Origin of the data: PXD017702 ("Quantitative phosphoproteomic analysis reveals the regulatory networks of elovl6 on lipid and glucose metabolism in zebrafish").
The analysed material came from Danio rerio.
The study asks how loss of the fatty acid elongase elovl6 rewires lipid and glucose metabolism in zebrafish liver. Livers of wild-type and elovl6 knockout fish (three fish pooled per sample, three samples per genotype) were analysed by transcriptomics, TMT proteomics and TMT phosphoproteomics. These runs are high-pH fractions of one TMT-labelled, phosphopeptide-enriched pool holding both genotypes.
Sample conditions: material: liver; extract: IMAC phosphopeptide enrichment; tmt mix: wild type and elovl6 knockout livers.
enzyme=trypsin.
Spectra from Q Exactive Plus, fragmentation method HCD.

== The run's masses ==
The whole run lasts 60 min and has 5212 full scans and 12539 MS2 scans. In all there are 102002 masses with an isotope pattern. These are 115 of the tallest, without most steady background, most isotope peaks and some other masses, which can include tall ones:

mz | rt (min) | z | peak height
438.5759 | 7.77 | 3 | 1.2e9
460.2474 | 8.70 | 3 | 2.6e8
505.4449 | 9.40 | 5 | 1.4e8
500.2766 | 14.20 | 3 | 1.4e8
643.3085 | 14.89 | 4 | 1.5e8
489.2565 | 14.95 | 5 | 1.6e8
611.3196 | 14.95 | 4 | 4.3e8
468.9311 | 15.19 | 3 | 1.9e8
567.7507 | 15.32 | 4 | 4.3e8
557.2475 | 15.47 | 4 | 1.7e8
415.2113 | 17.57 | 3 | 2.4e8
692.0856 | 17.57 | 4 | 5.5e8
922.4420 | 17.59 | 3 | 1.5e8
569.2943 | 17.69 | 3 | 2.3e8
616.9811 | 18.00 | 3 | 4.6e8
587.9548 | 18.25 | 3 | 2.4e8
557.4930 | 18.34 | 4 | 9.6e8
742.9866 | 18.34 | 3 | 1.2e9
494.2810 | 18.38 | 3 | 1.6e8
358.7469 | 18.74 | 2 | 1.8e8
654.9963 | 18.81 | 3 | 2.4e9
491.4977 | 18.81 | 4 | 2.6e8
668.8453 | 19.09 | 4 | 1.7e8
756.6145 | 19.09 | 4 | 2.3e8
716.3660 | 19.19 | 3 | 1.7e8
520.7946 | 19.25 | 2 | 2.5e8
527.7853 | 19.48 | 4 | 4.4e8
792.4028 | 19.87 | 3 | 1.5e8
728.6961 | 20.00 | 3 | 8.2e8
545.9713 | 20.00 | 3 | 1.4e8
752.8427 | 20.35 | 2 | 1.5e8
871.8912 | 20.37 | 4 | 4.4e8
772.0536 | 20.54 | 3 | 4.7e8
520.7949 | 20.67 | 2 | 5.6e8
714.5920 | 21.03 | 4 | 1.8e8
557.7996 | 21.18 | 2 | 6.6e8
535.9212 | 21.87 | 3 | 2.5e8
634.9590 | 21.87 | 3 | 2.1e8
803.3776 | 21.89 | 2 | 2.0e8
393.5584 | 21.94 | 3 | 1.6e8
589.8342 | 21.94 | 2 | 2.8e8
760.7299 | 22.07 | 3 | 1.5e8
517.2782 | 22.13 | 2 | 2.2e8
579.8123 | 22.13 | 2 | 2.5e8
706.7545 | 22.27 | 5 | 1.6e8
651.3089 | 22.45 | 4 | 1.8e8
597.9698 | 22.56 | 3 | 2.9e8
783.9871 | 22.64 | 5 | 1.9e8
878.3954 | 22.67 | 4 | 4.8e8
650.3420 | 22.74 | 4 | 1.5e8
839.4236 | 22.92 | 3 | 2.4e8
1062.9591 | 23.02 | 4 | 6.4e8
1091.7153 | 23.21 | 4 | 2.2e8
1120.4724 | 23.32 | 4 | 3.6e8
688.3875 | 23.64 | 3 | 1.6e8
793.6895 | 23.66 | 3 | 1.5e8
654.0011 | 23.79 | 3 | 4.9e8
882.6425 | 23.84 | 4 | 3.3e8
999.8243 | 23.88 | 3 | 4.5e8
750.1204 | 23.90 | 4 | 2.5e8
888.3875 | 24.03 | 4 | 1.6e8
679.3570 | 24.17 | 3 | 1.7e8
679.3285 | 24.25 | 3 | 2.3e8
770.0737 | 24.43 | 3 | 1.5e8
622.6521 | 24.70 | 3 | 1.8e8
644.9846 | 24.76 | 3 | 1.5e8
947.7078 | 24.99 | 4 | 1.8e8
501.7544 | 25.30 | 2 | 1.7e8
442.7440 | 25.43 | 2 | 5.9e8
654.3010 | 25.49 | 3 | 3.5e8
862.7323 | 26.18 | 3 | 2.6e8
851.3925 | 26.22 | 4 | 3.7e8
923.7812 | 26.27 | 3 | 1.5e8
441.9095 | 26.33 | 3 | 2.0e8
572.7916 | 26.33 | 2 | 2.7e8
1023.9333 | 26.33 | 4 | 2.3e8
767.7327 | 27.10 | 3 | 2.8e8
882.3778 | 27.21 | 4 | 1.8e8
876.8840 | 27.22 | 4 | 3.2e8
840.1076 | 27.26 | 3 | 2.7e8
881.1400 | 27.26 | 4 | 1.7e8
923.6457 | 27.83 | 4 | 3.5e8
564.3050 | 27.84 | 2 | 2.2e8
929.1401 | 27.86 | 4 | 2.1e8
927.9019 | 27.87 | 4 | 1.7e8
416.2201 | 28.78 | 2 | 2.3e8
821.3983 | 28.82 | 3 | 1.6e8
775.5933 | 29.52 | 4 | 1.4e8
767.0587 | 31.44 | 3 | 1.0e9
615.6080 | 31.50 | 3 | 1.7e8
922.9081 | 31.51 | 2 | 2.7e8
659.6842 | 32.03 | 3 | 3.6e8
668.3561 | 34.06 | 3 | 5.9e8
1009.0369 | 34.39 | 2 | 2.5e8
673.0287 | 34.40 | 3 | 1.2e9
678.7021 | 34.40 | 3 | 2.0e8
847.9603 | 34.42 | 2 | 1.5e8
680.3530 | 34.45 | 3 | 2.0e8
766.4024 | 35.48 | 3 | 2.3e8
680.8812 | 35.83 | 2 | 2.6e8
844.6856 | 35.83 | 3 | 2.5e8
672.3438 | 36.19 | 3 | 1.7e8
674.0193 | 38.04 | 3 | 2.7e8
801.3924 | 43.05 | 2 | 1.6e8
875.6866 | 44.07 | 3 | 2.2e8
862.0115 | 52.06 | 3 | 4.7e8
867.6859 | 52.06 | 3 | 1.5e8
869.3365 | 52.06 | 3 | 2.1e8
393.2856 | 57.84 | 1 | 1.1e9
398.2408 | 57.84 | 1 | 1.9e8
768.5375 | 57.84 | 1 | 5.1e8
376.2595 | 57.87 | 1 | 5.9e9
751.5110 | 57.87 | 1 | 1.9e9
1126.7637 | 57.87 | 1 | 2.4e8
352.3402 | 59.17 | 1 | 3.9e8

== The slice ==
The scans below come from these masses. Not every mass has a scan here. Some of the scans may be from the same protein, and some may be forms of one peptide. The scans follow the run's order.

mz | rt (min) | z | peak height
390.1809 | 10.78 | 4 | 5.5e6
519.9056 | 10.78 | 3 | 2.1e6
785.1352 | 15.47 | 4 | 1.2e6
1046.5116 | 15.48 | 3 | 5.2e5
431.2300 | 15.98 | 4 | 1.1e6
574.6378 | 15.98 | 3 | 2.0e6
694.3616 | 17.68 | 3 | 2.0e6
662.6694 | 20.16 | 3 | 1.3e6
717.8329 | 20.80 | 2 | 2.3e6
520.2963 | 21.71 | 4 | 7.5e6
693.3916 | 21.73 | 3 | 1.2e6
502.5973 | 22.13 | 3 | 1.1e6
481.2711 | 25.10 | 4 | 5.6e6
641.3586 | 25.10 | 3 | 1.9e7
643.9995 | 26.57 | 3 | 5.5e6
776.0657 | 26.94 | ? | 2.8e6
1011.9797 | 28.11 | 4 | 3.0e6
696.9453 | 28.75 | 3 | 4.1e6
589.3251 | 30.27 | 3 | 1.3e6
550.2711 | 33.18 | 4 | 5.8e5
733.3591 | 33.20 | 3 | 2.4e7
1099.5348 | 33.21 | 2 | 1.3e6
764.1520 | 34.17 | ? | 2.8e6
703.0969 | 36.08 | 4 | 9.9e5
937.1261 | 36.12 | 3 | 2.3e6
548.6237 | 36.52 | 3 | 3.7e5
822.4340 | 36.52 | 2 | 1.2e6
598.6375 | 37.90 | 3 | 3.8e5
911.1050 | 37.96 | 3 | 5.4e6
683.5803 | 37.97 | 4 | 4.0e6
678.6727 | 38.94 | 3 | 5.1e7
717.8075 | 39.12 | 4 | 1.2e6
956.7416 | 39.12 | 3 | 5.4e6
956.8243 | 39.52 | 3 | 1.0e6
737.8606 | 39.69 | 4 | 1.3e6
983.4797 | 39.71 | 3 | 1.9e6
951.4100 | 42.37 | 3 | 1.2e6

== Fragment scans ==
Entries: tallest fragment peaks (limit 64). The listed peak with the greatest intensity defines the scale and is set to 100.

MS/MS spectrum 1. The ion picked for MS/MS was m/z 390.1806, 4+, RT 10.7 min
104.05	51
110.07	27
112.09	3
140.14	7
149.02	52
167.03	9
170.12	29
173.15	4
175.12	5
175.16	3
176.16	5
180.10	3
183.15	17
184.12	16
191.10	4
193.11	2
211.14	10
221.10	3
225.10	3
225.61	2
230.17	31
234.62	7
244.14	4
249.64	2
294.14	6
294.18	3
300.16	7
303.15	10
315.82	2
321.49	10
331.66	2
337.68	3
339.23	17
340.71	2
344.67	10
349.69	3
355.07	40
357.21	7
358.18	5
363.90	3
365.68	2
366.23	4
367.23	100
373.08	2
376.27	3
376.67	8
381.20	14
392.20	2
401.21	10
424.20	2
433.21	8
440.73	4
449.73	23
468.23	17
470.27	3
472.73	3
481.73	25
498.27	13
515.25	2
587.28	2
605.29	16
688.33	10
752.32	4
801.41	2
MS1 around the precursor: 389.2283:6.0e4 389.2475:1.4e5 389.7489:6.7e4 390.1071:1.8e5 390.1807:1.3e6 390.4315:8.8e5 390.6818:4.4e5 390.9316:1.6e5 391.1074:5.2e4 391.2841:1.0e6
Best hit: (+229.16)-HMPLM(+15.99)HSHS(+79.97)R (confidence 98%)
Source protein: SH3 and multiple ankyrin repeat domains protein 3 isoform X1 (shank3a, A0AC58HWG2)
Explained peaks:
  104.05 immonium M
  110.07 immonium H
  112.09 immonium R-NH3
  175.12 y1
  183.15 int. PL-CO
  184.12 b1²⁺
  191.10 y3-H3PO4²⁺
  211.14 int. PL
  225.10 int. HS
  230.17 intact tag
  234.62 y4-H3PO4²⁺
  244.14 y2-H3PO4
  249.64 b2²⁺
  303.15 y5-H3PO4²⁺
  339.23 a1
  358.18 int. PLM(+15.99)
  365.68 precursor-H3PO4⁴⁺
  367.23 b1
  376.67 y6-H3PO4²⁺
  381.20 y3-H3PO4
  433.21 y7-H3PO4²⁺
  468.23 y4-H3PO4
  470.27 a2
  481.73 y8-H3PO4²⁺
  498.27 b2
  605.29 y5-H3PO4
  752.32 y6-H3PO4

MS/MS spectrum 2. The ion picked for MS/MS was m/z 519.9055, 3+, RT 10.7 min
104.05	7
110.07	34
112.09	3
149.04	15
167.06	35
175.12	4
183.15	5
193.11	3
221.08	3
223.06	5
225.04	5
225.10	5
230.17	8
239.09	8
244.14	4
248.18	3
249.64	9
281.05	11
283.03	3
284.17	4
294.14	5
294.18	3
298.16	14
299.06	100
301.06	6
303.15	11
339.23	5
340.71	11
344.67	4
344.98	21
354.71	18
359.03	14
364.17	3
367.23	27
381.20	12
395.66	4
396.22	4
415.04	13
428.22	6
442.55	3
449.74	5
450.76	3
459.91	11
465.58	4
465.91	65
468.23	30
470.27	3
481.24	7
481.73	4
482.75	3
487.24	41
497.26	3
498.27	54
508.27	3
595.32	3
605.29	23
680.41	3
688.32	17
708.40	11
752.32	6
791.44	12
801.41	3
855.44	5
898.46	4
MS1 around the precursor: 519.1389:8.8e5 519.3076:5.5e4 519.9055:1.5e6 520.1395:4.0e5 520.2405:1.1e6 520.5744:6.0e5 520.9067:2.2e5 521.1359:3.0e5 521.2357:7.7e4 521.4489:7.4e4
The same neutral mass as scan 1, at another charge and at about the same time. Shared peaks include that scan's b1, b2, b2²⁺ and y1.
Best hit: (+229.16)-HMPLM(+15.99)HSHS(+79.97)R (confidence 95%)
Source protein: SH3 and multiple ankyrin repeat domains protein 3 isoform X1 (shank3a, A0AC58HWG2)
Explained peaks:
  104.05 immonium M
  110.07 immonium H
  112.09 immonium R-NH3
  175.12 y1
  225.10 int. HS
  230.17 intact tag
  244.14 y2-H3PO4
  249.64 b2²⁺
  298.16 b3²⁺
  303.15 y5-H3PO4²⁺
  339.23 a1
  354.71 b4²⁺
  367.23 b1
  381.20 y3-H3PO4
  428.22 b5²⁺
  468.23 y4-H3PO4
  470.27 a2
  481.73 y8-H3PO4²⁺
  487.24 precursor-H3PO4³⁺
  498.27 b2
  595.32 b3
  605.29 y5-H3PO4
  680.41 a4
  708.40 b4
  752.32 y6-H3PO4
  791.44 b5-CH4SO
  855.44 b5

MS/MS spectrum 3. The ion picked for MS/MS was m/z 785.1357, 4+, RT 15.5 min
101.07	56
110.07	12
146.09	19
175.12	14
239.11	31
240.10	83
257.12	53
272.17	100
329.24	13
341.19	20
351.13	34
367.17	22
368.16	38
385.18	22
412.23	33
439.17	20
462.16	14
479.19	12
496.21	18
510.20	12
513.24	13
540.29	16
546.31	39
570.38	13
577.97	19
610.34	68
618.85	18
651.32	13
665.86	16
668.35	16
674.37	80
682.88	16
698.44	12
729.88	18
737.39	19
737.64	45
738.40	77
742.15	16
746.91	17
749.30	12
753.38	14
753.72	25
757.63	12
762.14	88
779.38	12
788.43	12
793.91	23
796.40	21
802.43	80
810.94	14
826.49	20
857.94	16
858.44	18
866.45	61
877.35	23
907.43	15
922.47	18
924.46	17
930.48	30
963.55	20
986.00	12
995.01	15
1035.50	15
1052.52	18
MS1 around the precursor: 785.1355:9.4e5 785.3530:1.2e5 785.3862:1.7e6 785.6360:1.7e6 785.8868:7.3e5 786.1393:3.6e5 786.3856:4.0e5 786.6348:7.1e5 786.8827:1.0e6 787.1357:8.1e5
Best hit: (+229.16)-VLQQQHQQQQQQQQQQQQQAS(+79.97)PR (confidence 99%)
Source protein: Polybromo 1, like isoform X1 (pbrm1l, A0AC58JR26)
Explained peaks:
  101.07 immonium Q
  110.07 immonium H
  175.12 y1
  257.12 int. QQ
  272.17 y2
  329.24 b1
  341.19 y3-H3PO4
  385.18 int. QQQ
  412.23 y4-H3PO4
  439.17 y3
  510.20 y4
  513.24 int. QQQQ
  540.29 y5-H3PO4
  546.31 b7²⁺
  570.38 b3
  610.34 b8²⁺
  665.86 b9-NH3²⁺
  668.35 y6-H3PO4
  674.37 b9²⁺
  698.44 b4
  729.88 b10-NH3²⁺
  738.40 b10²⁺
  749.30 y6-NH3
  793.91 b11-NH3²⁺
  796.40 y7-H3PO4
  802.43 b11²⁺
  826.49 b5
  857.94 b12-NH3²⁺
  858.44 b12-NH3²⁺ isotope
  866.45 b12²⁺
  877.35 y7-NH3
  924.46 y8-H3PO4
  930.48 b13²⁺
  963.55 b6
  986.00 b14-NH3²⁺
  1052.52 y9-H3PO4

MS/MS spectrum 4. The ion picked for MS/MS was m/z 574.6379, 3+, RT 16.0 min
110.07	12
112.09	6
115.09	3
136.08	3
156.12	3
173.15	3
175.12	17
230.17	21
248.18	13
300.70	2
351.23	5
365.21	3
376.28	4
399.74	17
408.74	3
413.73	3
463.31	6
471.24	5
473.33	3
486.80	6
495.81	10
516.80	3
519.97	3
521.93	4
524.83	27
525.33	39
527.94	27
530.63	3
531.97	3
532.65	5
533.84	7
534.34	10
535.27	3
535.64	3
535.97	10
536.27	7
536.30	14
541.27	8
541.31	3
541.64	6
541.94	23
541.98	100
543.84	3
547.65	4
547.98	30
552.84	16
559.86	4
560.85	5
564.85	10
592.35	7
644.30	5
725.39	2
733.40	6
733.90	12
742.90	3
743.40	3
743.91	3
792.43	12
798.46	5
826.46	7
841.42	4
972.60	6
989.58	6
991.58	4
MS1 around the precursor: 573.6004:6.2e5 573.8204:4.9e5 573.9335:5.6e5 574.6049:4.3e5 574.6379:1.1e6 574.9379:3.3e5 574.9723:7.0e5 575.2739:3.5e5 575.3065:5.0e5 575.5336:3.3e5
Best hit: (+229.16)-TLRES(+79.97)PHESK(+229.16) (confidence 95%)
Source protein: Nuclear receptor corepressor 1 isoform X1 (ncor1, A0A8M3B2M9)
Explained peaks:
  110.07 immonium H
  112.09 immonium R-NH3
  230.17 intact tag
  300.70 b3²⁺
  365.21 y4²⁺
  376.28 y1
  399.74 b5-H3PO4²⁺
  413.73 y5²⁺
  463.31 y2
  541.98 precursor-H3PO4³⁺
  592.35 y3
  798.46 b5-H3PO4
  826.46 y5

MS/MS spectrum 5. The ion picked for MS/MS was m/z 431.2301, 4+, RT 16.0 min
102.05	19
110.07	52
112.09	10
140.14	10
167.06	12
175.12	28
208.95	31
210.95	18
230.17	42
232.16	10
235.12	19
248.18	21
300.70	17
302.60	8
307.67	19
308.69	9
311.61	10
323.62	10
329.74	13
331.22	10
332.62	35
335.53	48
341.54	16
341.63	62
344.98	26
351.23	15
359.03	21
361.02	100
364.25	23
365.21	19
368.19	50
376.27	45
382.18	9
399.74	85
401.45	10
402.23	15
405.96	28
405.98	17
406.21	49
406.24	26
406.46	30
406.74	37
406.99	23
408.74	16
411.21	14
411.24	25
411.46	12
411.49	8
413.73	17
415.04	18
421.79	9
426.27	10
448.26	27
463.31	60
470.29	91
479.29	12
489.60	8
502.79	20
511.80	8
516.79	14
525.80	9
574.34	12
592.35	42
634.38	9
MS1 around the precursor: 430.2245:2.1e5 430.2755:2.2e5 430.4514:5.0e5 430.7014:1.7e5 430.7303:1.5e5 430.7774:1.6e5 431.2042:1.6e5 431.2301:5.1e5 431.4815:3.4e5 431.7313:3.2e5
The same neutral mass as scan 4, in a different charge state and at about the same time. Recurring here: that scan's b3²⁺, y1, y2, y3, y4²⁺ and y5²⁺.
Best hit: (+229.16)-TLRES(+79.97)PHESK(+229.16) (confidence 99%)
Source protein: Nuclear receptor corepressor 1 isoform X1 (ncor1, A0A8M3B2M9)
Explained peaks:
  102.05 immonium E
  110.07 immonium H
  112.09 immonium R-NH3
  230.17 intact tag
  232.16 y2²⁺
  300.70 b3²⁺
  331.22 b1
  365.21 y4²⁺
  376.27 y1
  399.74 b5-H3PO4²⁺
  406.74 precursor-H3PO4⁴⁺
  406.99 precursor-H3PO4⁴⁺ isotope
  413.73 y5²⁺
  448.26 b6-H3PO4²⁺
  463.31 y2
  516.79 b7-H3PO4²⁺
  574.34 y3-H2O
  592.35 y3

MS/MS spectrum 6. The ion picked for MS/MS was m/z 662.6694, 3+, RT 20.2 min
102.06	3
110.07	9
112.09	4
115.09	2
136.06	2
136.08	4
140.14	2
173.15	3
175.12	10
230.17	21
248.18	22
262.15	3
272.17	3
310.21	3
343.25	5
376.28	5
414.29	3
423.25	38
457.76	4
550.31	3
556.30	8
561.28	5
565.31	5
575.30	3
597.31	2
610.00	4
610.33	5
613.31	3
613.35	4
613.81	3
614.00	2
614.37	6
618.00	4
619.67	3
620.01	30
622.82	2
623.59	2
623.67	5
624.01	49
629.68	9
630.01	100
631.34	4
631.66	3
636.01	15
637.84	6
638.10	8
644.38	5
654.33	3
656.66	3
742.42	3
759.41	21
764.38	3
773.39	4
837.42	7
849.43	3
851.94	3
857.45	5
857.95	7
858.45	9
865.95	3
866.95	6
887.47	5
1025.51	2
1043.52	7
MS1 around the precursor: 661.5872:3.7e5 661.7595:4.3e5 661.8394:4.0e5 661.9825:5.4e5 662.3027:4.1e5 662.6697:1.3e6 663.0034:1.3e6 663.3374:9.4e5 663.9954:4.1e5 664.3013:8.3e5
Best hit: (+229.16)-LATEDQSS(+79.97)PEK(+229.16)SR (confidence 95%)
Source protein: Nuclear receptor corepressor 1 isoform X1 (ncor1, A0A8M3B2M9)
Explained peaks:
  102.06 immonium E
  112.09 immonium R-NH3
  175.12 y1
  230.17 intact tag
  262.15 y2
  310.21 y3²⁺
  343.25 b1
  414.29 b2
  423.25 y5²⁺
  457.76 y6-H3PO4²⁺
  565.31 y8-H3PO4²⁺
  622.82 y9-H3PO4²⁺
  630.01 precursor-H3PO4³⁺
  644.38 b4
  656.66 precursor-H2O³⁺
  759.41 b5
  773.39 y12-H3PO4²⁺
  857.45 b12-H3PO4²⁺
  857.95 b12-H3PO4²⁺ isotope
  858.45 b12-H3PO4²⁺ 2nd isotope
  887.47 b6
  1043.52 b8-H3PO4

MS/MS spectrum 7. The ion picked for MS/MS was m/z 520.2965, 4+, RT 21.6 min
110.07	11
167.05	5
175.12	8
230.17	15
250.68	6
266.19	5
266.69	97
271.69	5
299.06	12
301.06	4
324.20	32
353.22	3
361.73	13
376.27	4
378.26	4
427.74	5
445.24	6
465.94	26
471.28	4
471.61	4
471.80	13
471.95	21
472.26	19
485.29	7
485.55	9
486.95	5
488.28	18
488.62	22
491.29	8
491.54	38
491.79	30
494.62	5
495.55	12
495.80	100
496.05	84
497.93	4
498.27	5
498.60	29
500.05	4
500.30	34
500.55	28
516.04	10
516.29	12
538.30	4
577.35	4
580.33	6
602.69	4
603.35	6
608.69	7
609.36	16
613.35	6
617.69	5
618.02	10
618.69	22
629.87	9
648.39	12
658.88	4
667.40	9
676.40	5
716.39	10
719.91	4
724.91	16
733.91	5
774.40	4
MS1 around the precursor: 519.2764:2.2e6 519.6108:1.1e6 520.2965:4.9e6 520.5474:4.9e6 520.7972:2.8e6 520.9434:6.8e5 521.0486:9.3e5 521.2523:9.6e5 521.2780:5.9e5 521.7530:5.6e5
Best hit: (+229.16)-RRPT(+79.97)VGVQLDDK(+229.16)R (confidence 99%)
Source protein: THO complex subunit 5 homolog (thoc5, Q6NY52)
Explained peaks:
  175.12 y1
  230.17 intact tag
  266.69 y2²⁺
  271.69 b2²⁺
  324.20 y3²⁺
  361.73 b4-H3PO4²⁺
  495.80 precursor-H3PO4⁴⁺
  496.05 precursor-H3PO4⁴⁺ isotope
  516.04 precursor-NH3⁴⁺
  516.29 precursor-NH3⁴⁺ isotope
  538.30 b7²⁺
  580.33 y8²⁺
  629.87 y9²⁺
  667.40 b10-H3PO4²⁺
  719.91 y11-H3PO4²⁺
  724.91 b11-H3PO4²⁺

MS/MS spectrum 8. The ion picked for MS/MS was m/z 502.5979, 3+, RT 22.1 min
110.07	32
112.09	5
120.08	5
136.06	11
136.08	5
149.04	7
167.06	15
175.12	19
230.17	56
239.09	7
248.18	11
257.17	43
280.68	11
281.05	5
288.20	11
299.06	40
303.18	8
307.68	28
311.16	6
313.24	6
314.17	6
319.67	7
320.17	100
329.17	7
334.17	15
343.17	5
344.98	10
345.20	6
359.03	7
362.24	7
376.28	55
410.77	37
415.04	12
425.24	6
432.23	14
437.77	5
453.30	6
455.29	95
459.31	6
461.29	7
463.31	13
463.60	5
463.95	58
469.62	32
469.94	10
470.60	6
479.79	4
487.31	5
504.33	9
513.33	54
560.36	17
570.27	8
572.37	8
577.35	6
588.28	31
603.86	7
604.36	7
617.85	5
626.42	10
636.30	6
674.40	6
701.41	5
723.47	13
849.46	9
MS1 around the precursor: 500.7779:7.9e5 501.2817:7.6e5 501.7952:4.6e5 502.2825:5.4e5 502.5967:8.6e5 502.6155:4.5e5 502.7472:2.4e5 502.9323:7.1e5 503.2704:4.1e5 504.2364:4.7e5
Best hit: (+229.16)-SDSS(+79.97)PPIHK(+229.16) (confidence 80%); else (+229.16)-SDS(+79.97)SPPIHK(+229.16) (confidence 15%)
Too few site-determining ions to place the modification firmly.
Source protein: Monocarboxylate transporter 5 isoform X1 (slc16a4, A0AC58G7W7)
Explained peaks (first sequence):
  110.07 immonium H
  230.17 intact tag
  257.17 y2²⁺
  362.24 y4²⁺
  376.28 y1
  410.77 y5²⁺
  432.23 b2
  469.94 precursor-H3PO4³⁺
  513.33 y2
  588.28 b4-H3PO4
  626.42 y3
  723.47 y4

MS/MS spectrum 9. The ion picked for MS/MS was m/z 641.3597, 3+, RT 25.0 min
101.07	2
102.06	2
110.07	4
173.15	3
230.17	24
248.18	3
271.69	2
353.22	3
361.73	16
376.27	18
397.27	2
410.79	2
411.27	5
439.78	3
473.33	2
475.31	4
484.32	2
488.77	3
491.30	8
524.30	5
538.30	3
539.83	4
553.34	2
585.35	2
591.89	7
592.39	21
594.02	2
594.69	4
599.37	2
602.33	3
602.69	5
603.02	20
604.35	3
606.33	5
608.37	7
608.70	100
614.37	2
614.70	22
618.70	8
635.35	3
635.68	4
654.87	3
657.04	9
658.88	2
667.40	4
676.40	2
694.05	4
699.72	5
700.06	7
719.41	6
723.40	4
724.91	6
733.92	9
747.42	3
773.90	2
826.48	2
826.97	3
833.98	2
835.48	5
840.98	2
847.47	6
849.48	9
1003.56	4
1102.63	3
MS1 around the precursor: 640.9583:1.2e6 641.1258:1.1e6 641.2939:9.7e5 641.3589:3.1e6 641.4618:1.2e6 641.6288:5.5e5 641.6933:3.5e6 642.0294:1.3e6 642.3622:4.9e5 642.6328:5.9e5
Best hit: (+229.16)-RRPT(+79.97)VGVQLDDK(+229.16) (confidence 99%)
Source protein: THO complex subunit 5 homolog (thoc5, Q6NY52)
Explained peaks:
  101.07 immonium Q
  230.17 intact tag
  271.69 b2²⁺
  361.73 b4-H3PO4²⁺
  376.27 y1
  411.27 b5-H3PO4²⁺
  439.78 b6-H3PO4²⁺
  488.77 b6²⁺
  491.30 y2
  538.30 b7²⁺
  553.34 b8-H3PO4²⁺
  602.33 b8²⁺
  606.33 y3
  608.70 precursor-H3PO4³⁺
  635.35 precursor-H2O³⁺
  635.68 precursor-NH3³⁺
  667.40 b10-H3PO4²⁺
  719.41 y4
  724.91 b11-H3PO4²⁺
  773.90 b11²⁺
  847.47 y5
  1003.56 y7
  1102.63 y8

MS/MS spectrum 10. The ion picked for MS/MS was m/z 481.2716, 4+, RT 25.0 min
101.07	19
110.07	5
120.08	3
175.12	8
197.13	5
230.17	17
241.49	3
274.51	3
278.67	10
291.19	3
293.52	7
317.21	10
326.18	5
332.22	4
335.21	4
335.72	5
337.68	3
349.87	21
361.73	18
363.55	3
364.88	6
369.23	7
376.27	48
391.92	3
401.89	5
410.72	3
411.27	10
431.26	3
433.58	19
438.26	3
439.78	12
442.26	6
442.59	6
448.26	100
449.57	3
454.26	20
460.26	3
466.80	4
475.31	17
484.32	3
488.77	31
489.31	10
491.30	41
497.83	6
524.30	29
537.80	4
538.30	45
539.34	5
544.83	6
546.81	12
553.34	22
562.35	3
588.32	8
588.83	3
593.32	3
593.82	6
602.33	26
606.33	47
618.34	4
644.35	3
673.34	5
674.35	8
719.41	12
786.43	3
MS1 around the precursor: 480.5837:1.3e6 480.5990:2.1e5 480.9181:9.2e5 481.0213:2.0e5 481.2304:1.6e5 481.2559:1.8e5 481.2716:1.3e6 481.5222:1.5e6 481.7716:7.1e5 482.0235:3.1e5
The same neutral mass as scan 9, in a different charge state and at about the same time. The peaks in common include that scan's b6²⁺, b7²⁺, b8²⁺, y1, y2, y3 and y4.
Best hit: (+229.16)-RRPT(+79.97)VGVQLDDK(+229.16) (confidence 99%)
Source protein: THO complex subunit 5 homolog (thoc5, Q6NY52)
Explained peaks:
  101.07 immonium Q
  230.17 intact tag
  326.18 b6³⁺
  361.73 b4-H3PO4²⁺
  376.27 y1
  401.89 b8³⁺
  410.72 b4²⁺
  411.27 b5-H3PO4²⁺
  439.78 b6-H3PO4²⁺
  460.26 b5²⁺
  488.77 b6²⁺
  489.31 b7-H3PO4²⁺
  491.30 y2
  538.30 b7²⁺
  553.34 b8-H3PO4²⁺
  588.32 y3-H2O
  593.32 b8-H2O²⁺
  593.82 b8-NH3²⁺
  602.33 b8²⁺
  606.33 y3
  719.41 y4

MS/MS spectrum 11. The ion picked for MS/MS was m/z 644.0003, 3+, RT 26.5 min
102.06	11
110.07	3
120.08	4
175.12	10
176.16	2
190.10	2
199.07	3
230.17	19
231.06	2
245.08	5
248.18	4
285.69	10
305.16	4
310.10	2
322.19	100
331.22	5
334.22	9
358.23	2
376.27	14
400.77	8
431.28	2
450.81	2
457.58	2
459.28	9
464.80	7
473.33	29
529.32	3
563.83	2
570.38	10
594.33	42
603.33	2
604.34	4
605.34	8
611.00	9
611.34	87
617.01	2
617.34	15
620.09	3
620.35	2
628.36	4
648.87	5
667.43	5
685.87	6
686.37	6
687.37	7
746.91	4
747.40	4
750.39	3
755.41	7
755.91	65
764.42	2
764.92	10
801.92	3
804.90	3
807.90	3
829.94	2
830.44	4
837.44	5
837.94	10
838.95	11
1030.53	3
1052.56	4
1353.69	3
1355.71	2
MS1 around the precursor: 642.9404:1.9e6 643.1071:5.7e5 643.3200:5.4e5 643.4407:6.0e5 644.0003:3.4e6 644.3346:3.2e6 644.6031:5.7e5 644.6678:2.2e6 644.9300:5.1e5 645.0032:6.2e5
Best hit: (+229.16)-TQPS(+79.97)K(+229.16)NEAVDFR (confidence 99%)
Source protein: Myosin light chain kinase, smooth muscle (mylka, A0A8M3BC88)
Explained peaks:
  102.06 immonium E
  120.08 immonium F
  175.12 y1
  230.17 intact tag
  305.16 y2-NH3
  322.19 y2
  331.22 b1
  431.28 a2
  459.28 b2
  604.34 y8²⁺
  611.34 precursor-H3PO4³⁺
  648.87 b8-H3PO4²⁺
  687.37 y10-H3PO4²⁺
  755.91 b10-H3PO4²⁺
  804.90 b10²⁺

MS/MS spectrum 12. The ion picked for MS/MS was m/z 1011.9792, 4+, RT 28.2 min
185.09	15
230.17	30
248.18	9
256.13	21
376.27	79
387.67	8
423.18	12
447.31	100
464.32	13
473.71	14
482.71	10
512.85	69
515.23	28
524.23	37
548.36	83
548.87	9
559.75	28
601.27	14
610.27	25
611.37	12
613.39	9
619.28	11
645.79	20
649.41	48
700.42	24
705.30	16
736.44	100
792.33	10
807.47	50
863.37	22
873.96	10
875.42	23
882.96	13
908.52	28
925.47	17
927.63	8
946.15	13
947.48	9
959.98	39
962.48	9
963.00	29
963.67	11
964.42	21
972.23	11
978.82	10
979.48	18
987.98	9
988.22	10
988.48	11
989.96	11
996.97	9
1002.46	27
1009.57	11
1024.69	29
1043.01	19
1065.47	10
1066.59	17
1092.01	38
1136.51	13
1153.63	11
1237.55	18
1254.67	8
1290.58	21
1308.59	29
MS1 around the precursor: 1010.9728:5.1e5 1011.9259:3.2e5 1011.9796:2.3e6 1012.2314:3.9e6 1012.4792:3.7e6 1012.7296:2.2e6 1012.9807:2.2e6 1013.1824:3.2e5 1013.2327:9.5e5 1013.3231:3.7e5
Best hit: (+229.16)-DC(+57.02)AESATTATAPSK(+229.16)S(+79.97)PS(+79.97)PPSSAATSGTTASTTAK(+229.16) (confidence 80%)
Source protein: Zinc finger MYM-type protein 2 isoform X1 (zmym2, A0AC58GG58), if the peptide is right
Explained peaks:
  185.09 int. PS
  230.17 intact tag
  256.13 int. APS
  376.27 y1
  447.31 y2
  548.36 y3
  613.39 int. APSK(+229.16)
  649.41 y4
  705.30 b4
  736.44 y5
  792.33 b5
  807.47 y6
  863.37 b6
  873.96 y17-H2O²⁺
  882.96 y17²⁺
  908.52 y7
  925.47 b14²⁺
  959.98 b15-H3PO4²⁺
  964.42 b7
  1009.57 y8
  1065.47 b8
  1066.59 y9
  1092.01 b17-H3PO4²⁺
  1136.51 b9
  1153.63 y10
  1237.55 b10
  1254.67 y11
  1290.58 b11-H2O
  1308.59 b11

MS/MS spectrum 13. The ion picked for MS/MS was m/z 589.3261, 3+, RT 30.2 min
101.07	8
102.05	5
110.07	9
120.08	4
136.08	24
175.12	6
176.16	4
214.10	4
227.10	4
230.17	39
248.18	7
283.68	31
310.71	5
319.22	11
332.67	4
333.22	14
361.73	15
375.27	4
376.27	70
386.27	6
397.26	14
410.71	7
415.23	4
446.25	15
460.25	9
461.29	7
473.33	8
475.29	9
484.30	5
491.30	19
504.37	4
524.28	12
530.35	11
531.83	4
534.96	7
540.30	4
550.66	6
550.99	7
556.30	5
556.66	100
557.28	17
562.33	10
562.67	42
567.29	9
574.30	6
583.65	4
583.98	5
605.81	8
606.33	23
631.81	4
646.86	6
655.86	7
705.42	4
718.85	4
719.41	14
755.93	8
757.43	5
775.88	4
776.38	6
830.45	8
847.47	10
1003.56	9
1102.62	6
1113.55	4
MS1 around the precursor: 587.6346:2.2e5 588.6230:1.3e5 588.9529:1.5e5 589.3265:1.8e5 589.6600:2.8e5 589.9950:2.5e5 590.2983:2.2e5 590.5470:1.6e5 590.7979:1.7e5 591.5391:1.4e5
Relative to scan 9, the neutral mass is about 156.10 Da lighter. Shared peaks include scan 9's y1, y2, y3, y4, y5, y7 and y8. Moved by the same mass, divided by the ion's charge: scan 9's b6²⁺ to 410.71 (b5²⁺ here), b7²⁺ to 460.25 (b6²⁺ here), b8²⁺ to 524.28 (b7²⁺ here).
Best hit: (+229.16)-RPT(+79.97)VGVQLDDK(+229.16) (confidence 99%)
Source protein: THO complex subunit 5 homolog (thoc5, Q6NY52)
Explained peaks:
  101.07 immonium Q
  230.17 intact tag
  283.68 b3-H3PO4²⁺
  332.67 b3²⁺
  333.22 b4-H3PO4²⁺
  361.73 b5-H3PO4²⁺
  376.27 y1
  386.27 b1
  410.71 b5²⁺
  415.23 y5-H2O²⁺
  460.25 b6²⁺
  475.29 b7-H3PO4²⁺
  491.30 y2
  524.28 b7²⁺
  531.83 b8-H3PO4²⁺
  556.66 precursor-H3PO4³⁺
  583.65 precursor-NH3³⁺
  583.98 precursor-NH3³⁺ isotope
  606.33 y3
  646.86 b10-H3PO4²⁺
  719.41 y4
  830.45 y5-NH3
  847.47 y5
  1003.56 y7
  1102.62 y8

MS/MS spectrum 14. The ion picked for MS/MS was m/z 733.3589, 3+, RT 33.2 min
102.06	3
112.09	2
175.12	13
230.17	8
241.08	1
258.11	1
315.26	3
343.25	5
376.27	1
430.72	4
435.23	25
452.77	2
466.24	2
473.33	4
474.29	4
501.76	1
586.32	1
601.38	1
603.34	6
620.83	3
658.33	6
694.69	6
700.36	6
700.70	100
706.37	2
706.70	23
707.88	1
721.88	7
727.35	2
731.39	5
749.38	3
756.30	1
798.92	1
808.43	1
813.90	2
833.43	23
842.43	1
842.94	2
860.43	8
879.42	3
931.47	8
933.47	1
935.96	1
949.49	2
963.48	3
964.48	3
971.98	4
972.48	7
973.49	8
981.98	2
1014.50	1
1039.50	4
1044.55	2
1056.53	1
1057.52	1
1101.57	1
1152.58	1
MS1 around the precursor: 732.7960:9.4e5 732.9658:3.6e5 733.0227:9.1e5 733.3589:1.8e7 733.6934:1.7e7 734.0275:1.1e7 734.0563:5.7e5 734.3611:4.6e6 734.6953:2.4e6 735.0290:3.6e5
Best hit: (+229.16)-LMEQEALGGAGRPGS(+79.97)PYR (confidence 99%)
Source protein: Nuclear receptor corepressor 1 isoform X1 (ncor1, A0A8M3B2M9)
Explained peaks:
  102.06 immonium E
  112.09 immonium R-NH3
  175.12 y1
  230.17 intact tag
  258.11 int. EQ
  315.26 a1
  343.25 b1
  435.23 y3
  474.29 b2
  603.34 b3
  620.83 y13-H3PO4²⁺
  658.33 y6-H3PO4
  700.70 precursor-H3PO4³⁺
  721.88 b12²⁺
  727.35 precursor-H2O³⁺
  731.39 b4
  749.38 y15-H3PO4²⁺
  756.30 y6
  798.92 b14²⁺
  813.90 y16-H3PO4²⁺
  833.43 b15-H3PO4²⁺
  842.43 b5-H2O
  860.43 b5
  879.42 y17-H3PO4²⁺
  931.47 b6
  963.48 b17-H3PO4²⁺
  1044.55 b7
  1056.53 y11-H3PO4
  1101.57 b8

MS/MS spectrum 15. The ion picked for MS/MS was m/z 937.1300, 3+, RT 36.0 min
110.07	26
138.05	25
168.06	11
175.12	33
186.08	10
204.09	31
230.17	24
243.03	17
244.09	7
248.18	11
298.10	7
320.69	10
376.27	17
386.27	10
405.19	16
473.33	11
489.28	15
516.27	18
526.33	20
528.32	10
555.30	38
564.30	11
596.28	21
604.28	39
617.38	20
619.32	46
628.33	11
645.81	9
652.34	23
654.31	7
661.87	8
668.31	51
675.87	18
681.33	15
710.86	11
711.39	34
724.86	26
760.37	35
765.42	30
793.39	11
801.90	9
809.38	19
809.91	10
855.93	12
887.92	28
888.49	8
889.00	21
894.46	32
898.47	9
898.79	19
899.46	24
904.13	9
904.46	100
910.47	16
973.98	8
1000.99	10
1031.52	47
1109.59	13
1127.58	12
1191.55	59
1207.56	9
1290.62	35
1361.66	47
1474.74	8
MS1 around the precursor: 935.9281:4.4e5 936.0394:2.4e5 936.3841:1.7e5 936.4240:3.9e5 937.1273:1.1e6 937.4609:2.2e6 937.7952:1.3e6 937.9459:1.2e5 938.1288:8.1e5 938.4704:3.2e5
Best hit: (+229.16)-RAS(+79.97)NAPSVDQIAVC(+57.02)HELYNTVR (confidence 99%)
Source protein: Polybromo 1, like isoform X1 (pbrm1l, A0AC58JR26)
Explained peaks:
  110.07 immonium H
  175.12 y1
  230.17 intact tag
  244.09 int. DQ
  298.10 int. C(+57.02)H
  320.69 b4-H3PO4²⁺
  386.27 b1
  405.19 b5²⁺
  489.28 y4
  516.27 y8²⁺
  526.33 b3-H3PO4
  555.30 b9-H3PO4²⁺
  596.28 y9²⁺
  604.28 b9²⁺
  619.32 b10-H3PO4²⁺
  645.81 y10²⁺
  652.34 y5
  668.31 b10²⁺
  675.87 b11-H3PO4²⁺
  681.33 y11²⁺
  711.39 b12-H3PO4²⁺
  724.86 b11²⁺
  760.37 b12²⁺
  765.42 y6
  793.39 y13-NH3²⁺
  801.90 y13²⁺
  809.38 b5
  809.91 b13²⁺
  894.46 y7
  904.46 precursor-H3PO4³⁺
  973.98 b16-H3PO4²⁺
  1000.99 y17²⁺
  1031.52 y8
  1109.59 b9-H3PO4
  1191.55 y9
  1207.56 b9
  1290.62 y10
  1361.66 y11
  1474.74 y12

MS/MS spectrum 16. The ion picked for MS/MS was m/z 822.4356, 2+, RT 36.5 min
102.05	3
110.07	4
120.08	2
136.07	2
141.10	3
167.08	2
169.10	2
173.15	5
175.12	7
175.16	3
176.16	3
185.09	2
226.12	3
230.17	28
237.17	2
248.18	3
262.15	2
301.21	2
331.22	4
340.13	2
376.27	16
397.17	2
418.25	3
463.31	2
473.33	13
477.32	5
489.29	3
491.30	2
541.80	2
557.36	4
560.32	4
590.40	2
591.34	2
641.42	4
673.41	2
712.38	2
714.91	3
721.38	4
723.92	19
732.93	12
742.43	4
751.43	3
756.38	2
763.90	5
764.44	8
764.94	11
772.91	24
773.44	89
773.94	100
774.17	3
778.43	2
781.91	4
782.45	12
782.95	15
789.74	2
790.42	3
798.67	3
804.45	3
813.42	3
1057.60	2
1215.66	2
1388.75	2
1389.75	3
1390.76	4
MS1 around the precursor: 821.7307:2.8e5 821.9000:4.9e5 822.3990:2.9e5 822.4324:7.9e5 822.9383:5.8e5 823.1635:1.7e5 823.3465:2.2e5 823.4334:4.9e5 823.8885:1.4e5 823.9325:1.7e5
Best hit: (+229.16)-TSAALS(+79.97)TVGTAISR (confidence 85%)
Source protein: Tpd52 like 2b isoform X1 (tpd52l2b, A0A8M9PWB5)
Explained peaks:
  175.12 y1
  230.17 intact tag
  262.15 y2
  331.22 b1
  418.25 b2
  489.29 b3
  560.32 b4
  673.41 b5
  742.43 b6-H3PO4
  773.44 precursor-H3PO4²⁺
  773.94 precursor-H3PO4²⁺ isotope
  804.45 y8
  813.42 precursor-H2O²⁺
  1057.60 y11-H3PO4
  1215.66 y13-H3PO4

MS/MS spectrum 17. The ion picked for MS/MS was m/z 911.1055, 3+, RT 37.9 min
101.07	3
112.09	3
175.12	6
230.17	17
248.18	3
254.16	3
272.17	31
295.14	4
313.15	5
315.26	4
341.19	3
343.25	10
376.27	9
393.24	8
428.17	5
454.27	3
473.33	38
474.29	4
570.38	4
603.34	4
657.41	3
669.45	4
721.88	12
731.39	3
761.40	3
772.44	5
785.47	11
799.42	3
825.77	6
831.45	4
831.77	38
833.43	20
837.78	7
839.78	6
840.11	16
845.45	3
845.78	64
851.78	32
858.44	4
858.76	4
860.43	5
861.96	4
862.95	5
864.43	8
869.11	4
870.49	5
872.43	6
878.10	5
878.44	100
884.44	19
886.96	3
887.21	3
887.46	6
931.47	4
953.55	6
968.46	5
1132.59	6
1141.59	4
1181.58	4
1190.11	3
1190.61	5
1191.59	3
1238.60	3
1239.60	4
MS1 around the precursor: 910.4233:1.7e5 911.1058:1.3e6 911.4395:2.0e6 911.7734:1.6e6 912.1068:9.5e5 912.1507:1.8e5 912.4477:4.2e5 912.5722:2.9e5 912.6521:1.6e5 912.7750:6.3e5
Against scan 14, this peptide measures about 533.24 Da heavier. Recurring here: scan 14's b1, b2, b3, b4, b5, b6, b12²⁺ and y1. Moved by the same mass: scan 14's y3 to 968.46 (y7 here).
Best hit: (+229.16)-LMEQEALGGAGRPGS(+79.97)PYRLS(+79.97)PR (confidence 99%)
Source protein: Nuclear receptor corepressor 1 isoform X1 (ncor1, A0A8M3B2M9)
Explained peaks:
  101.07 immonium Q
  112.09 immonium R-NH3
  175.12 y1
  230.17 intact tag
  254.16 y2-H2O
  272.17 y2
  315.26 a1
  341.19 y3-H3PO4
  343.25 b1
  454.27 y4-H3PO4
  474.29 b2
  603.34 b3
  721.88 b12²⁺
  731.39 b4
  761.40 b13-H2O²⁺
  833.43 b15-H3PO4²⁺
  860.43 b5
  870.49 y7-H3PO4
  878.44 precursor-H3PO4³⁺
  931.47 b6
  968.46 y7
  1181.58 b20-H3PO4²⁺

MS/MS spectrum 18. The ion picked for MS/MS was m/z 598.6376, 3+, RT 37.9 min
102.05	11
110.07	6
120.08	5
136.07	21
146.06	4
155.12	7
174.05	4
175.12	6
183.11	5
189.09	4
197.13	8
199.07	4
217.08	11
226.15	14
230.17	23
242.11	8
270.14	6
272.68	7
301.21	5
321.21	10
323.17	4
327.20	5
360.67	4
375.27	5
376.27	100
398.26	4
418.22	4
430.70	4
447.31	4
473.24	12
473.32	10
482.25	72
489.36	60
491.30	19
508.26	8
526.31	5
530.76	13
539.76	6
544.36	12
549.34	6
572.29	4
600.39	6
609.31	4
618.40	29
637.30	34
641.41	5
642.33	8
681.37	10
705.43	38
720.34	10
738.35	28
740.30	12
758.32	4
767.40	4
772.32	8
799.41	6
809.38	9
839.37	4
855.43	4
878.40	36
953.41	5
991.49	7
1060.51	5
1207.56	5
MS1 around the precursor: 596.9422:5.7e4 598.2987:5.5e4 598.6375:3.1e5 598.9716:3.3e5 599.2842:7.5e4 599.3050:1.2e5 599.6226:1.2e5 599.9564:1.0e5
Best hit: (+229.16)-DYETAS(+79.97)LSEIK(+229.16) (confidence 99%)
Source protein: Alpha-actinin-4 isoform X2 (actn4, A0A8M9QL95)
Explained peaks:
  102.05 immonium E
  136.07 immonium Y
  189.09 int. SE-CO
  199.07 int. SE-H2O
  217.08 int. SE
  230.17 intact tag
  376.27 y1
  489.36 y2
  508.26 b2
  600.39 y3-H2O
  609.31 a3
  618.40 y3
  637.30 b3
  705.43 y4
  720.34 b4-H2O
  738.35 b4
  809.38 b5
  878.40 b6-H3PO4
  991.49 b7-H3PO4
  1207.56 b9-H3PO4

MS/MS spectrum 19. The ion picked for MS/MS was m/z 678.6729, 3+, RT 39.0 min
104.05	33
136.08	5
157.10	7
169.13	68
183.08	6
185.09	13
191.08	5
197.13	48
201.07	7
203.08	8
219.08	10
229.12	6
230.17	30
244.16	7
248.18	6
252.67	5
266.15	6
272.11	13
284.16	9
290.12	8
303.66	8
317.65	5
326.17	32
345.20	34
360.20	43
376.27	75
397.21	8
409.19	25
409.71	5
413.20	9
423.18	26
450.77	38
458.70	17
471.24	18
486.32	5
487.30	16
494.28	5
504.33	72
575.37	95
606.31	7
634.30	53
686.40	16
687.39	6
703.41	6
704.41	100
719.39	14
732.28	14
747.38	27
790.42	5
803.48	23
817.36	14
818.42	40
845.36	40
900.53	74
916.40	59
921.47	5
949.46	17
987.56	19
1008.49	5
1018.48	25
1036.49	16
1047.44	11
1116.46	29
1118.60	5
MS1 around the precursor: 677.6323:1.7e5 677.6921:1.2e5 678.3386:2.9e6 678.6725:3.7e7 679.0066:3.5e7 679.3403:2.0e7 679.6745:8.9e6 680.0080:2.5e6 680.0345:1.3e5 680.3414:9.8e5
Best hit: (+229.16)-NGS(+79.97)YIAMSPVEAQK(+229.16) at M+1 (confidence 80%)
Source protein: Lysosome membrane protein 2a (scarb2a, Q8JGR8), if the peptide is right
Explained peaks:
  104.05 immonium M
  136.08 immonium Y
  157.10 int. SP-CO
  169.13 int. PV-CO
  185.09 int. SP
  191.08 int. MS-CO
  197.13 int. PV
  201.07 int. MS-H2O
  203.08 int. AM
  219.08 int. MS
  229.12 int. VE
  230.17 intact tag
  244.16 y2-NH3²⁺
  252.67 y2²⁺
  266.15 int. SPV-H2O
  272.11 int. AMS-H2O
  284.16 int. SPV
  290.12 int. AMS
  326.17 int. PVE
  376.27 y1
  397.21 int. PVEA
  413.20 int. SPVE
  450.77 y6²⁺
  486.32 y2-H2O
  487.30 y2-NH3
  494.28 y7²⁺
  504.33 y2
  575.37 y3
  686.40 y4-H2O
  704.41 y4
  803.48 y5
  900.53 y6
  987.56 y7
  1116.46 b8-NH3
  1118.60 y8

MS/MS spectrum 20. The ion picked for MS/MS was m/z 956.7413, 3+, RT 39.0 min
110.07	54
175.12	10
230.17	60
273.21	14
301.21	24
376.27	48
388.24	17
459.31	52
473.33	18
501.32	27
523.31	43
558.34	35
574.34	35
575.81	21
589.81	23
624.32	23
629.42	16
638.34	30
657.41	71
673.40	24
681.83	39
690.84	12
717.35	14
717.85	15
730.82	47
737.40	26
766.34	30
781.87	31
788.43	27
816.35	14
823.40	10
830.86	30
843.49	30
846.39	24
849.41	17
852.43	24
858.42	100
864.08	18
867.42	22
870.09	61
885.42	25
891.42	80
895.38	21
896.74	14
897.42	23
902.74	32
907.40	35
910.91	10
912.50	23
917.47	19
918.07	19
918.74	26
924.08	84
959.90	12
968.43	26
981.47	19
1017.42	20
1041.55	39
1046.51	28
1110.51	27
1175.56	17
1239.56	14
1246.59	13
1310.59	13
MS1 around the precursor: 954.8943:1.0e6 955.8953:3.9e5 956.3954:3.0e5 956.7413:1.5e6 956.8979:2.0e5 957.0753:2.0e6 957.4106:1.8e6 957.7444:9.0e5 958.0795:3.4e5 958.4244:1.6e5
Best hit: (+229.16)-ASIGVWS(+79.97)EHS(+79.97)DAEEEDVDM(+15.99)K(+229.16) (confidence 99%)
Source protein: AT hook-containing transcription factor 1 (ahctf1, A0A8N7T6T7)
Explained peaks:
  110.07 immonium H
  230.17 intact tag
  273.21 a1
  301.21 b1
  376.27 y1
  388.24 b2
  459.31 y2-CH4SO
  473.33 a3
  501.32 b3
  523.31 y2
  558.34 b4
  574.34 y3-CH4SO
  589.81 b9-H3PO4²⁺
  629.42 a5
  638.34 y3
  657.41 b5
  673.40 y4-CH4SO
  730.82 b11-H3PO4²⁺
  737.40 y4
  766.34 b12-H3PO4²⁺
  788.43 y5-CH4SO
  816.35 y12-H3PO4²⁺
  830.86 b13-H3PO4²⁺
  843.49 b6
  852.43 y5
  895.38 b14-H3PO4²⁺
  912.50 b7-H3PO4
  917.47 y6-CH4SO
  924.08 precursor-H3PO4³⁺
  959.90 b15-H3PO4²⁺
  981.47 y6
  1017.42 b16-H3PO4²⁺
  1041.55 b8-H3PO4
  1046.51 y7-CH4SO
  1110.51 y7
  1175.56 y8-CH4SO
  1239.56 y8
  1246.59 y9-CH4SO
  1310.59 y9

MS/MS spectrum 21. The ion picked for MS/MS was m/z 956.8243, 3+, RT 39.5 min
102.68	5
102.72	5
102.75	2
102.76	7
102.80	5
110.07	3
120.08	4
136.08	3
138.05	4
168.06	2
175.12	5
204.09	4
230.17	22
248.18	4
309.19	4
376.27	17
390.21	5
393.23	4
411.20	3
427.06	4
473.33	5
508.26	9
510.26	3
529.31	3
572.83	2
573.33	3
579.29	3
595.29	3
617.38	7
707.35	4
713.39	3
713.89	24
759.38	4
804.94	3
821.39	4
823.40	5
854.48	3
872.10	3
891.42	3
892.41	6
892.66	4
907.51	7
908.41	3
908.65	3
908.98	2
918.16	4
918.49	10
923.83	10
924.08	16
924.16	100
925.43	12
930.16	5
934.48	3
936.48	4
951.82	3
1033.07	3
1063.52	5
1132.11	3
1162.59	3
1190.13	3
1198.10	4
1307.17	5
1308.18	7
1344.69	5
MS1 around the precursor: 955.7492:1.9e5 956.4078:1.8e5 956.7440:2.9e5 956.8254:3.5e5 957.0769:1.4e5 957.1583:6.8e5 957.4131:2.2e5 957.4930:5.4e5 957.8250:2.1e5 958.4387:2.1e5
Best hit: (+229.16)-YDAQGGIEVIS(+79.97)PANSPALREDK(+229.16) (confidence 99%)
Source protein: Nuclear receptor corepressor 1 isoform X1 (ncor1, A0A8M3B2M9)
Explained peaks:
  136.08 immonium Y
  230.17 intact tag
  376.27 y1
  393.23 b1
  508.26 b2
  529.31 y7²⁺
  572.83 y8²⁺
  573.33 y8²⁺ isotope
  579.29 b3
  707.35 b4
  713.89 y11²⁺
  804.94 y13-H3PO4²⁺
  821.39 b6
  854.48 y14-H3PO4²⁺
  924.16 precursor-H3PO4³⁺
  934.48 b7
  1063.52 b8
  1132.11 y20-H3PO4²⁺
  1162.59 b9
  1198.10 b21-H3PO4²⁺
  1344.69 b11-H3PO4

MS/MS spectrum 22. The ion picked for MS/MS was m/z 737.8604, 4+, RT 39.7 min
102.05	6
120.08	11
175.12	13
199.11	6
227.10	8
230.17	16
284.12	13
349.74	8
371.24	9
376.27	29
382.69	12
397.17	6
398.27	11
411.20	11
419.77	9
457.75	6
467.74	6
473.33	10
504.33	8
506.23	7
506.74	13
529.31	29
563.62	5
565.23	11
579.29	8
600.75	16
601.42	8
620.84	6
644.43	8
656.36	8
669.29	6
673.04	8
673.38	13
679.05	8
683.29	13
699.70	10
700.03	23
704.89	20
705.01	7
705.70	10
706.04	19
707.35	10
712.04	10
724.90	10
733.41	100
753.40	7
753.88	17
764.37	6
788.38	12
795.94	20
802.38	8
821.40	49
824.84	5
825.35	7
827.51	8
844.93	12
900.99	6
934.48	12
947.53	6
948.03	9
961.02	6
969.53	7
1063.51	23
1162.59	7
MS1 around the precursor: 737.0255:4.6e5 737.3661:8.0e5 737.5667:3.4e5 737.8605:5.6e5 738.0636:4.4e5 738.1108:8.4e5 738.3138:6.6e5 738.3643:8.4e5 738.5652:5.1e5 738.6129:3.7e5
Compared with scan 21, the neutral mass is about 79.96 Da heavier. Shared peaks include scan 21's b3, b4, b6, b7, b8, b9, y1 and y7²⁺. Moved by the same mass, divided by the ion's charge: scan 21's y11²⁺ to 753.88.
Best hit: (+229.16)-YDAQGGIEVIS(+79.97)PANS(+79.97)PALREDK(+229.16) (confidence 99%)
Source protein: Nuclear receptor corepressor 1 isoform X1 (ncor1, A0A8M3B2M9)
Explained peaks:
  102.05 immonium E
  230.17 intact tag
  376.27 y1
  529.31 y7²⁺
  579.29 b3
  620.84 y9-H3PO4²⁺
  656.36 y10-H3PO4²⁺
  704.89 y11-H3PO4²⁺
  707.35 b4
  753.88 y11²⁺
  764.37 b5
  788.38 y12-H3PO4²⁺
  821.40 b6
  844.93 y13-H3PO4²⁺
  934.48 b7
  1063.51 b8
  1162.59 b9

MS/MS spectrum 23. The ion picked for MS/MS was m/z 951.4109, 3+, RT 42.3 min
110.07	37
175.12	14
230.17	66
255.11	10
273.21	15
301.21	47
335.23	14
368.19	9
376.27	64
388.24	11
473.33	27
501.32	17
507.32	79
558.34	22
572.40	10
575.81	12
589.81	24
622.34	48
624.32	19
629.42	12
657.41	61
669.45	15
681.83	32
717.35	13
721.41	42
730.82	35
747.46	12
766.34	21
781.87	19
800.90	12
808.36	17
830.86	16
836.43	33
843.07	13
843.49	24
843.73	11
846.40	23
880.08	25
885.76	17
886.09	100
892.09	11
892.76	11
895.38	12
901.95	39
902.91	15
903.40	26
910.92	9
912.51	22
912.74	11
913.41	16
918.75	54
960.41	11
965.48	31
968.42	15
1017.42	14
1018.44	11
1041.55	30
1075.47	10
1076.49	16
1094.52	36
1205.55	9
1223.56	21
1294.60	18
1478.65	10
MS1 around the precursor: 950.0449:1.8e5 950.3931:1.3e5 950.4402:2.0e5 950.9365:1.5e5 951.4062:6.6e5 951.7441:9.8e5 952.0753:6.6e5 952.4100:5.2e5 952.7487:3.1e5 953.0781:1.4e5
Relative to scan 20, the neutral mass is about 15.99 Da lighter. The peaks in common include scan 20's b1, b2, b3, b4, b5, b6 and y1. Shifted by that mass: scan 20's y2 to 507.32, y3 to 622.34, y4 to 721.41, y5 to 836.43, y6 to 965.48.
Best hit: (+229.16)-ASIGVWS(+79.97)EHS(+79.97)DAEEEDVDMK(+229.16) (confidence 99%)
Source protein: AT hook-containing transcription factor 1 (ahctf1, A0A8N7T6T7)
Explained peaks:
  110.07 immonium H
  230.17 intact tag
  273.21 a1
  301.21 b1
  376.27 y1
  388.24 b2
  473.33 a3
  501.32 b3
  507.32 y2
  558.34 b4
  589.81 b9-H3PO4²⁺
  622.34 y3
  629.42 a5
  657.41 b5
  721.41 y4
  730.82 b11-H3PO4²⁺
  766.34 b12-H3PO4²⁺
  808.36 y12-H3PO4²⁺
  830.86 b13-H3PO4²⁺
  836.43 y5
  843.49 b6
  895.38 b14-H3PO4²⁺
  912.51 b7-H3PO4
  918.75 precursor-H3PO4³⁺
  965.48 y6
  1017.42 b16-H3PO4²⁺
  1041.55 b8-H3PO4
  1094.52 y7
  1205.55 y8-H2O
  1223.56 y8
  1294.60 y9
  1478.65 y11-H3PO4

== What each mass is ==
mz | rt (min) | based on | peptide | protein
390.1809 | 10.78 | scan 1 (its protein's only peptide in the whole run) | (+229.16)-HMPLM(+15.99)HSHS(+79.97)R | shank3a (rests on one peptide)
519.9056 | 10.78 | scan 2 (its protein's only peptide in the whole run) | (+229.16)-HMPLM(+15.99)HSHS(+79.97)R | shank3a (rests on one peptide)
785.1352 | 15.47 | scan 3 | (+229.16)-VLQQQHQQQQQQQQQQQQQAS(+79.97)PR | pbrm1l
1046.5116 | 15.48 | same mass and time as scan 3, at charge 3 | (+229.16)-VLQQQHQQQQQQQQQQQQQAS(+79.97)PR | pbrm1l
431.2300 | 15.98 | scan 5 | (+229.16)-TLRES(+79.97)PHESK(+229.16) | ncor1
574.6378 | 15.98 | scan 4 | (+229.16)-TLRES(+79.97)PHESK(+229.16) | ncor1
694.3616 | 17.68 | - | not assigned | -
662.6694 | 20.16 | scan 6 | (+229.16)-LATEDQSS(+79.97)PEK(+229.16)SR | ncor1
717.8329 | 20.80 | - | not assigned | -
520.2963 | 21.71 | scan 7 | (+229.16)-RRPT(+79.97)VGVQLDDK(+229.16)R | thoc5
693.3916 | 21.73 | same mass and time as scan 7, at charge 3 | (+229.16)-RRPT(+79.97)VGVQLDDK(+229.16)R | thoc5
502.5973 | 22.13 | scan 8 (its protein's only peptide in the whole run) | (+229.16)-SDSS(+79.97)PPIHK(+229.16) (site uncertain) | slc16a4 (rests on one peptide)
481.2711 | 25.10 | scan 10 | (+229.16)-RRPT(+79.97)VGVQLDDK(+229.16) | thoc5
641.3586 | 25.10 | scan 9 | (+229.16)-RRPT(+79.97)VGVQLDDK(+229.16) | thoc5
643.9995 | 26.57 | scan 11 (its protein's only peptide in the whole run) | (+229.16)-TQPS(+79.97)K(+229.16)NEAVDFR | mylka (rests on one peptide)
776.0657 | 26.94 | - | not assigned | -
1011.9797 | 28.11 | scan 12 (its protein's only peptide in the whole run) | (+229.16)-DC(+57.02)AESATTATAPSK(+229.16)S(+79.97)PS(+79.97)PPSSAATSGTTASTTAK(+229.16) (uncertain) | zmym2, if the peptide is right (rests on one peptide)
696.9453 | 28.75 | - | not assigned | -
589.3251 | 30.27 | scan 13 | (+229.16)-RPT(+79.97)VGVQLDDK(+229.16) | thoc5
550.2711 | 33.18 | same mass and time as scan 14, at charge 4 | (+229.16)-LMEQEALGGAGRPGS(+79.97)PYR | ncor1
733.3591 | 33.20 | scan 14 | (+229.16)-LMEQEALGGAGRPGS(+79.97)PYR | ncor1
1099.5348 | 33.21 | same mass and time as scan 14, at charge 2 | (+229.16)-LMEQEALGGAGRPGS(+79.97)PYR | ncor1
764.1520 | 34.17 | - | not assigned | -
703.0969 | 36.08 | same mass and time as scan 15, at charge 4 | (+229.16)-RAS(+79.97)NAPSVDQIAVC(+57.02)HELYNTVR | pbrm1l
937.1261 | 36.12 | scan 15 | (+229.16)-RAS(+79.97)NAPSVDQIAVC(+57.02)HELYNTVR | pbrm1l
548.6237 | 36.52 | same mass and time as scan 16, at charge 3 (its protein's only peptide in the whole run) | (+229.16)-TSAALS(+79.97)TVGTAISR | tpd52l2b (rests on one peptide)
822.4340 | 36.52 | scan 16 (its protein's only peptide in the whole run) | (+229.16)-TSAALS(+79.97)TVGTAISR | tpd52l2b (rests on one peptide)
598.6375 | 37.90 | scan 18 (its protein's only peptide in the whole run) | (+229.16)-DYETAS(+79.97)LSEIK(+229.16) | actn4 (rests on one peptide)
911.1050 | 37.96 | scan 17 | (+229.16)-LMEQEALGGAGRPGS(+79.97)PYRLS(+79.97)PR | ncor1
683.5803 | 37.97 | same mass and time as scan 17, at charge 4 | (+229.16)-LMEQEALGGAGRPGS(+79.97)PYRLS(+79.97)PR | ncor1
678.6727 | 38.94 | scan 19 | (+229.16)-NGS(+79.97)YIAMSPVEAQK(+229.16) at M+1 (uncertain) | scarb2a, if the peptide is right
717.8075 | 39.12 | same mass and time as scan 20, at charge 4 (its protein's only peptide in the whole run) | (+229.16)-ASIGVWS(+79.97)EHS(+79.97)DAEEEDVDM(+15.99)K(+229.16) | ahctf1 (rests on one peptide)
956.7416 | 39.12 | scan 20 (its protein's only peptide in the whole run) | (+229.16)-ASIGVWS(+79.97)EHS(+79.97)DAEEEDVDM(+15.99)K(+229.16) | ahctf1 (rests on one peptide)
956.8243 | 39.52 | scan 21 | (+229.16)-YDAQGGIEVIS(+79.97)PANSPALREDK(+229.16) | ncor1
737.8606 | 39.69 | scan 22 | (+229.16)-YDAQGGIEVIS(+79.97)PANS(+79.97)PALREDK(+229.16) | ncor1
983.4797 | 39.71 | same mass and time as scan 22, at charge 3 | (+229.16)-YDAQGGIEVIS(+79.97)PANS(+79.97)PALREDK(+229.16) | ncor1
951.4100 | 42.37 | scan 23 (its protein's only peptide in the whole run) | (+229.16)-ASIGVWS(+79.97)EHS(+79.97)DAEEEDVDMK(+229.16) | ahctf1 (rests on one peptide)

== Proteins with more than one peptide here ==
- Scans 3 and 15: 2 peptides of Polybromo 1, like isoform X1 (pbrm1l, A0AC58JR26). These scans cover residues 36-57 and 1410-1432 of its 1657 residues.
- Scans 4, 5, 6, 14, 17, 21 and 22: 5 peptides of Nuclear receptor corepressor 1 isoform X1 (ncor1, A0A8M3B2M9). These scans cover residues 1019-1040, 1238-1250, 1318-1327 and 1977-1998 of its 2438 residues.
- Scans 7, 9, 10 and 13: 3 peptides of THO complex subunit 5 homolog (thoc5, Q6NY52). These scans cover residues 326-338 of its 684 residues.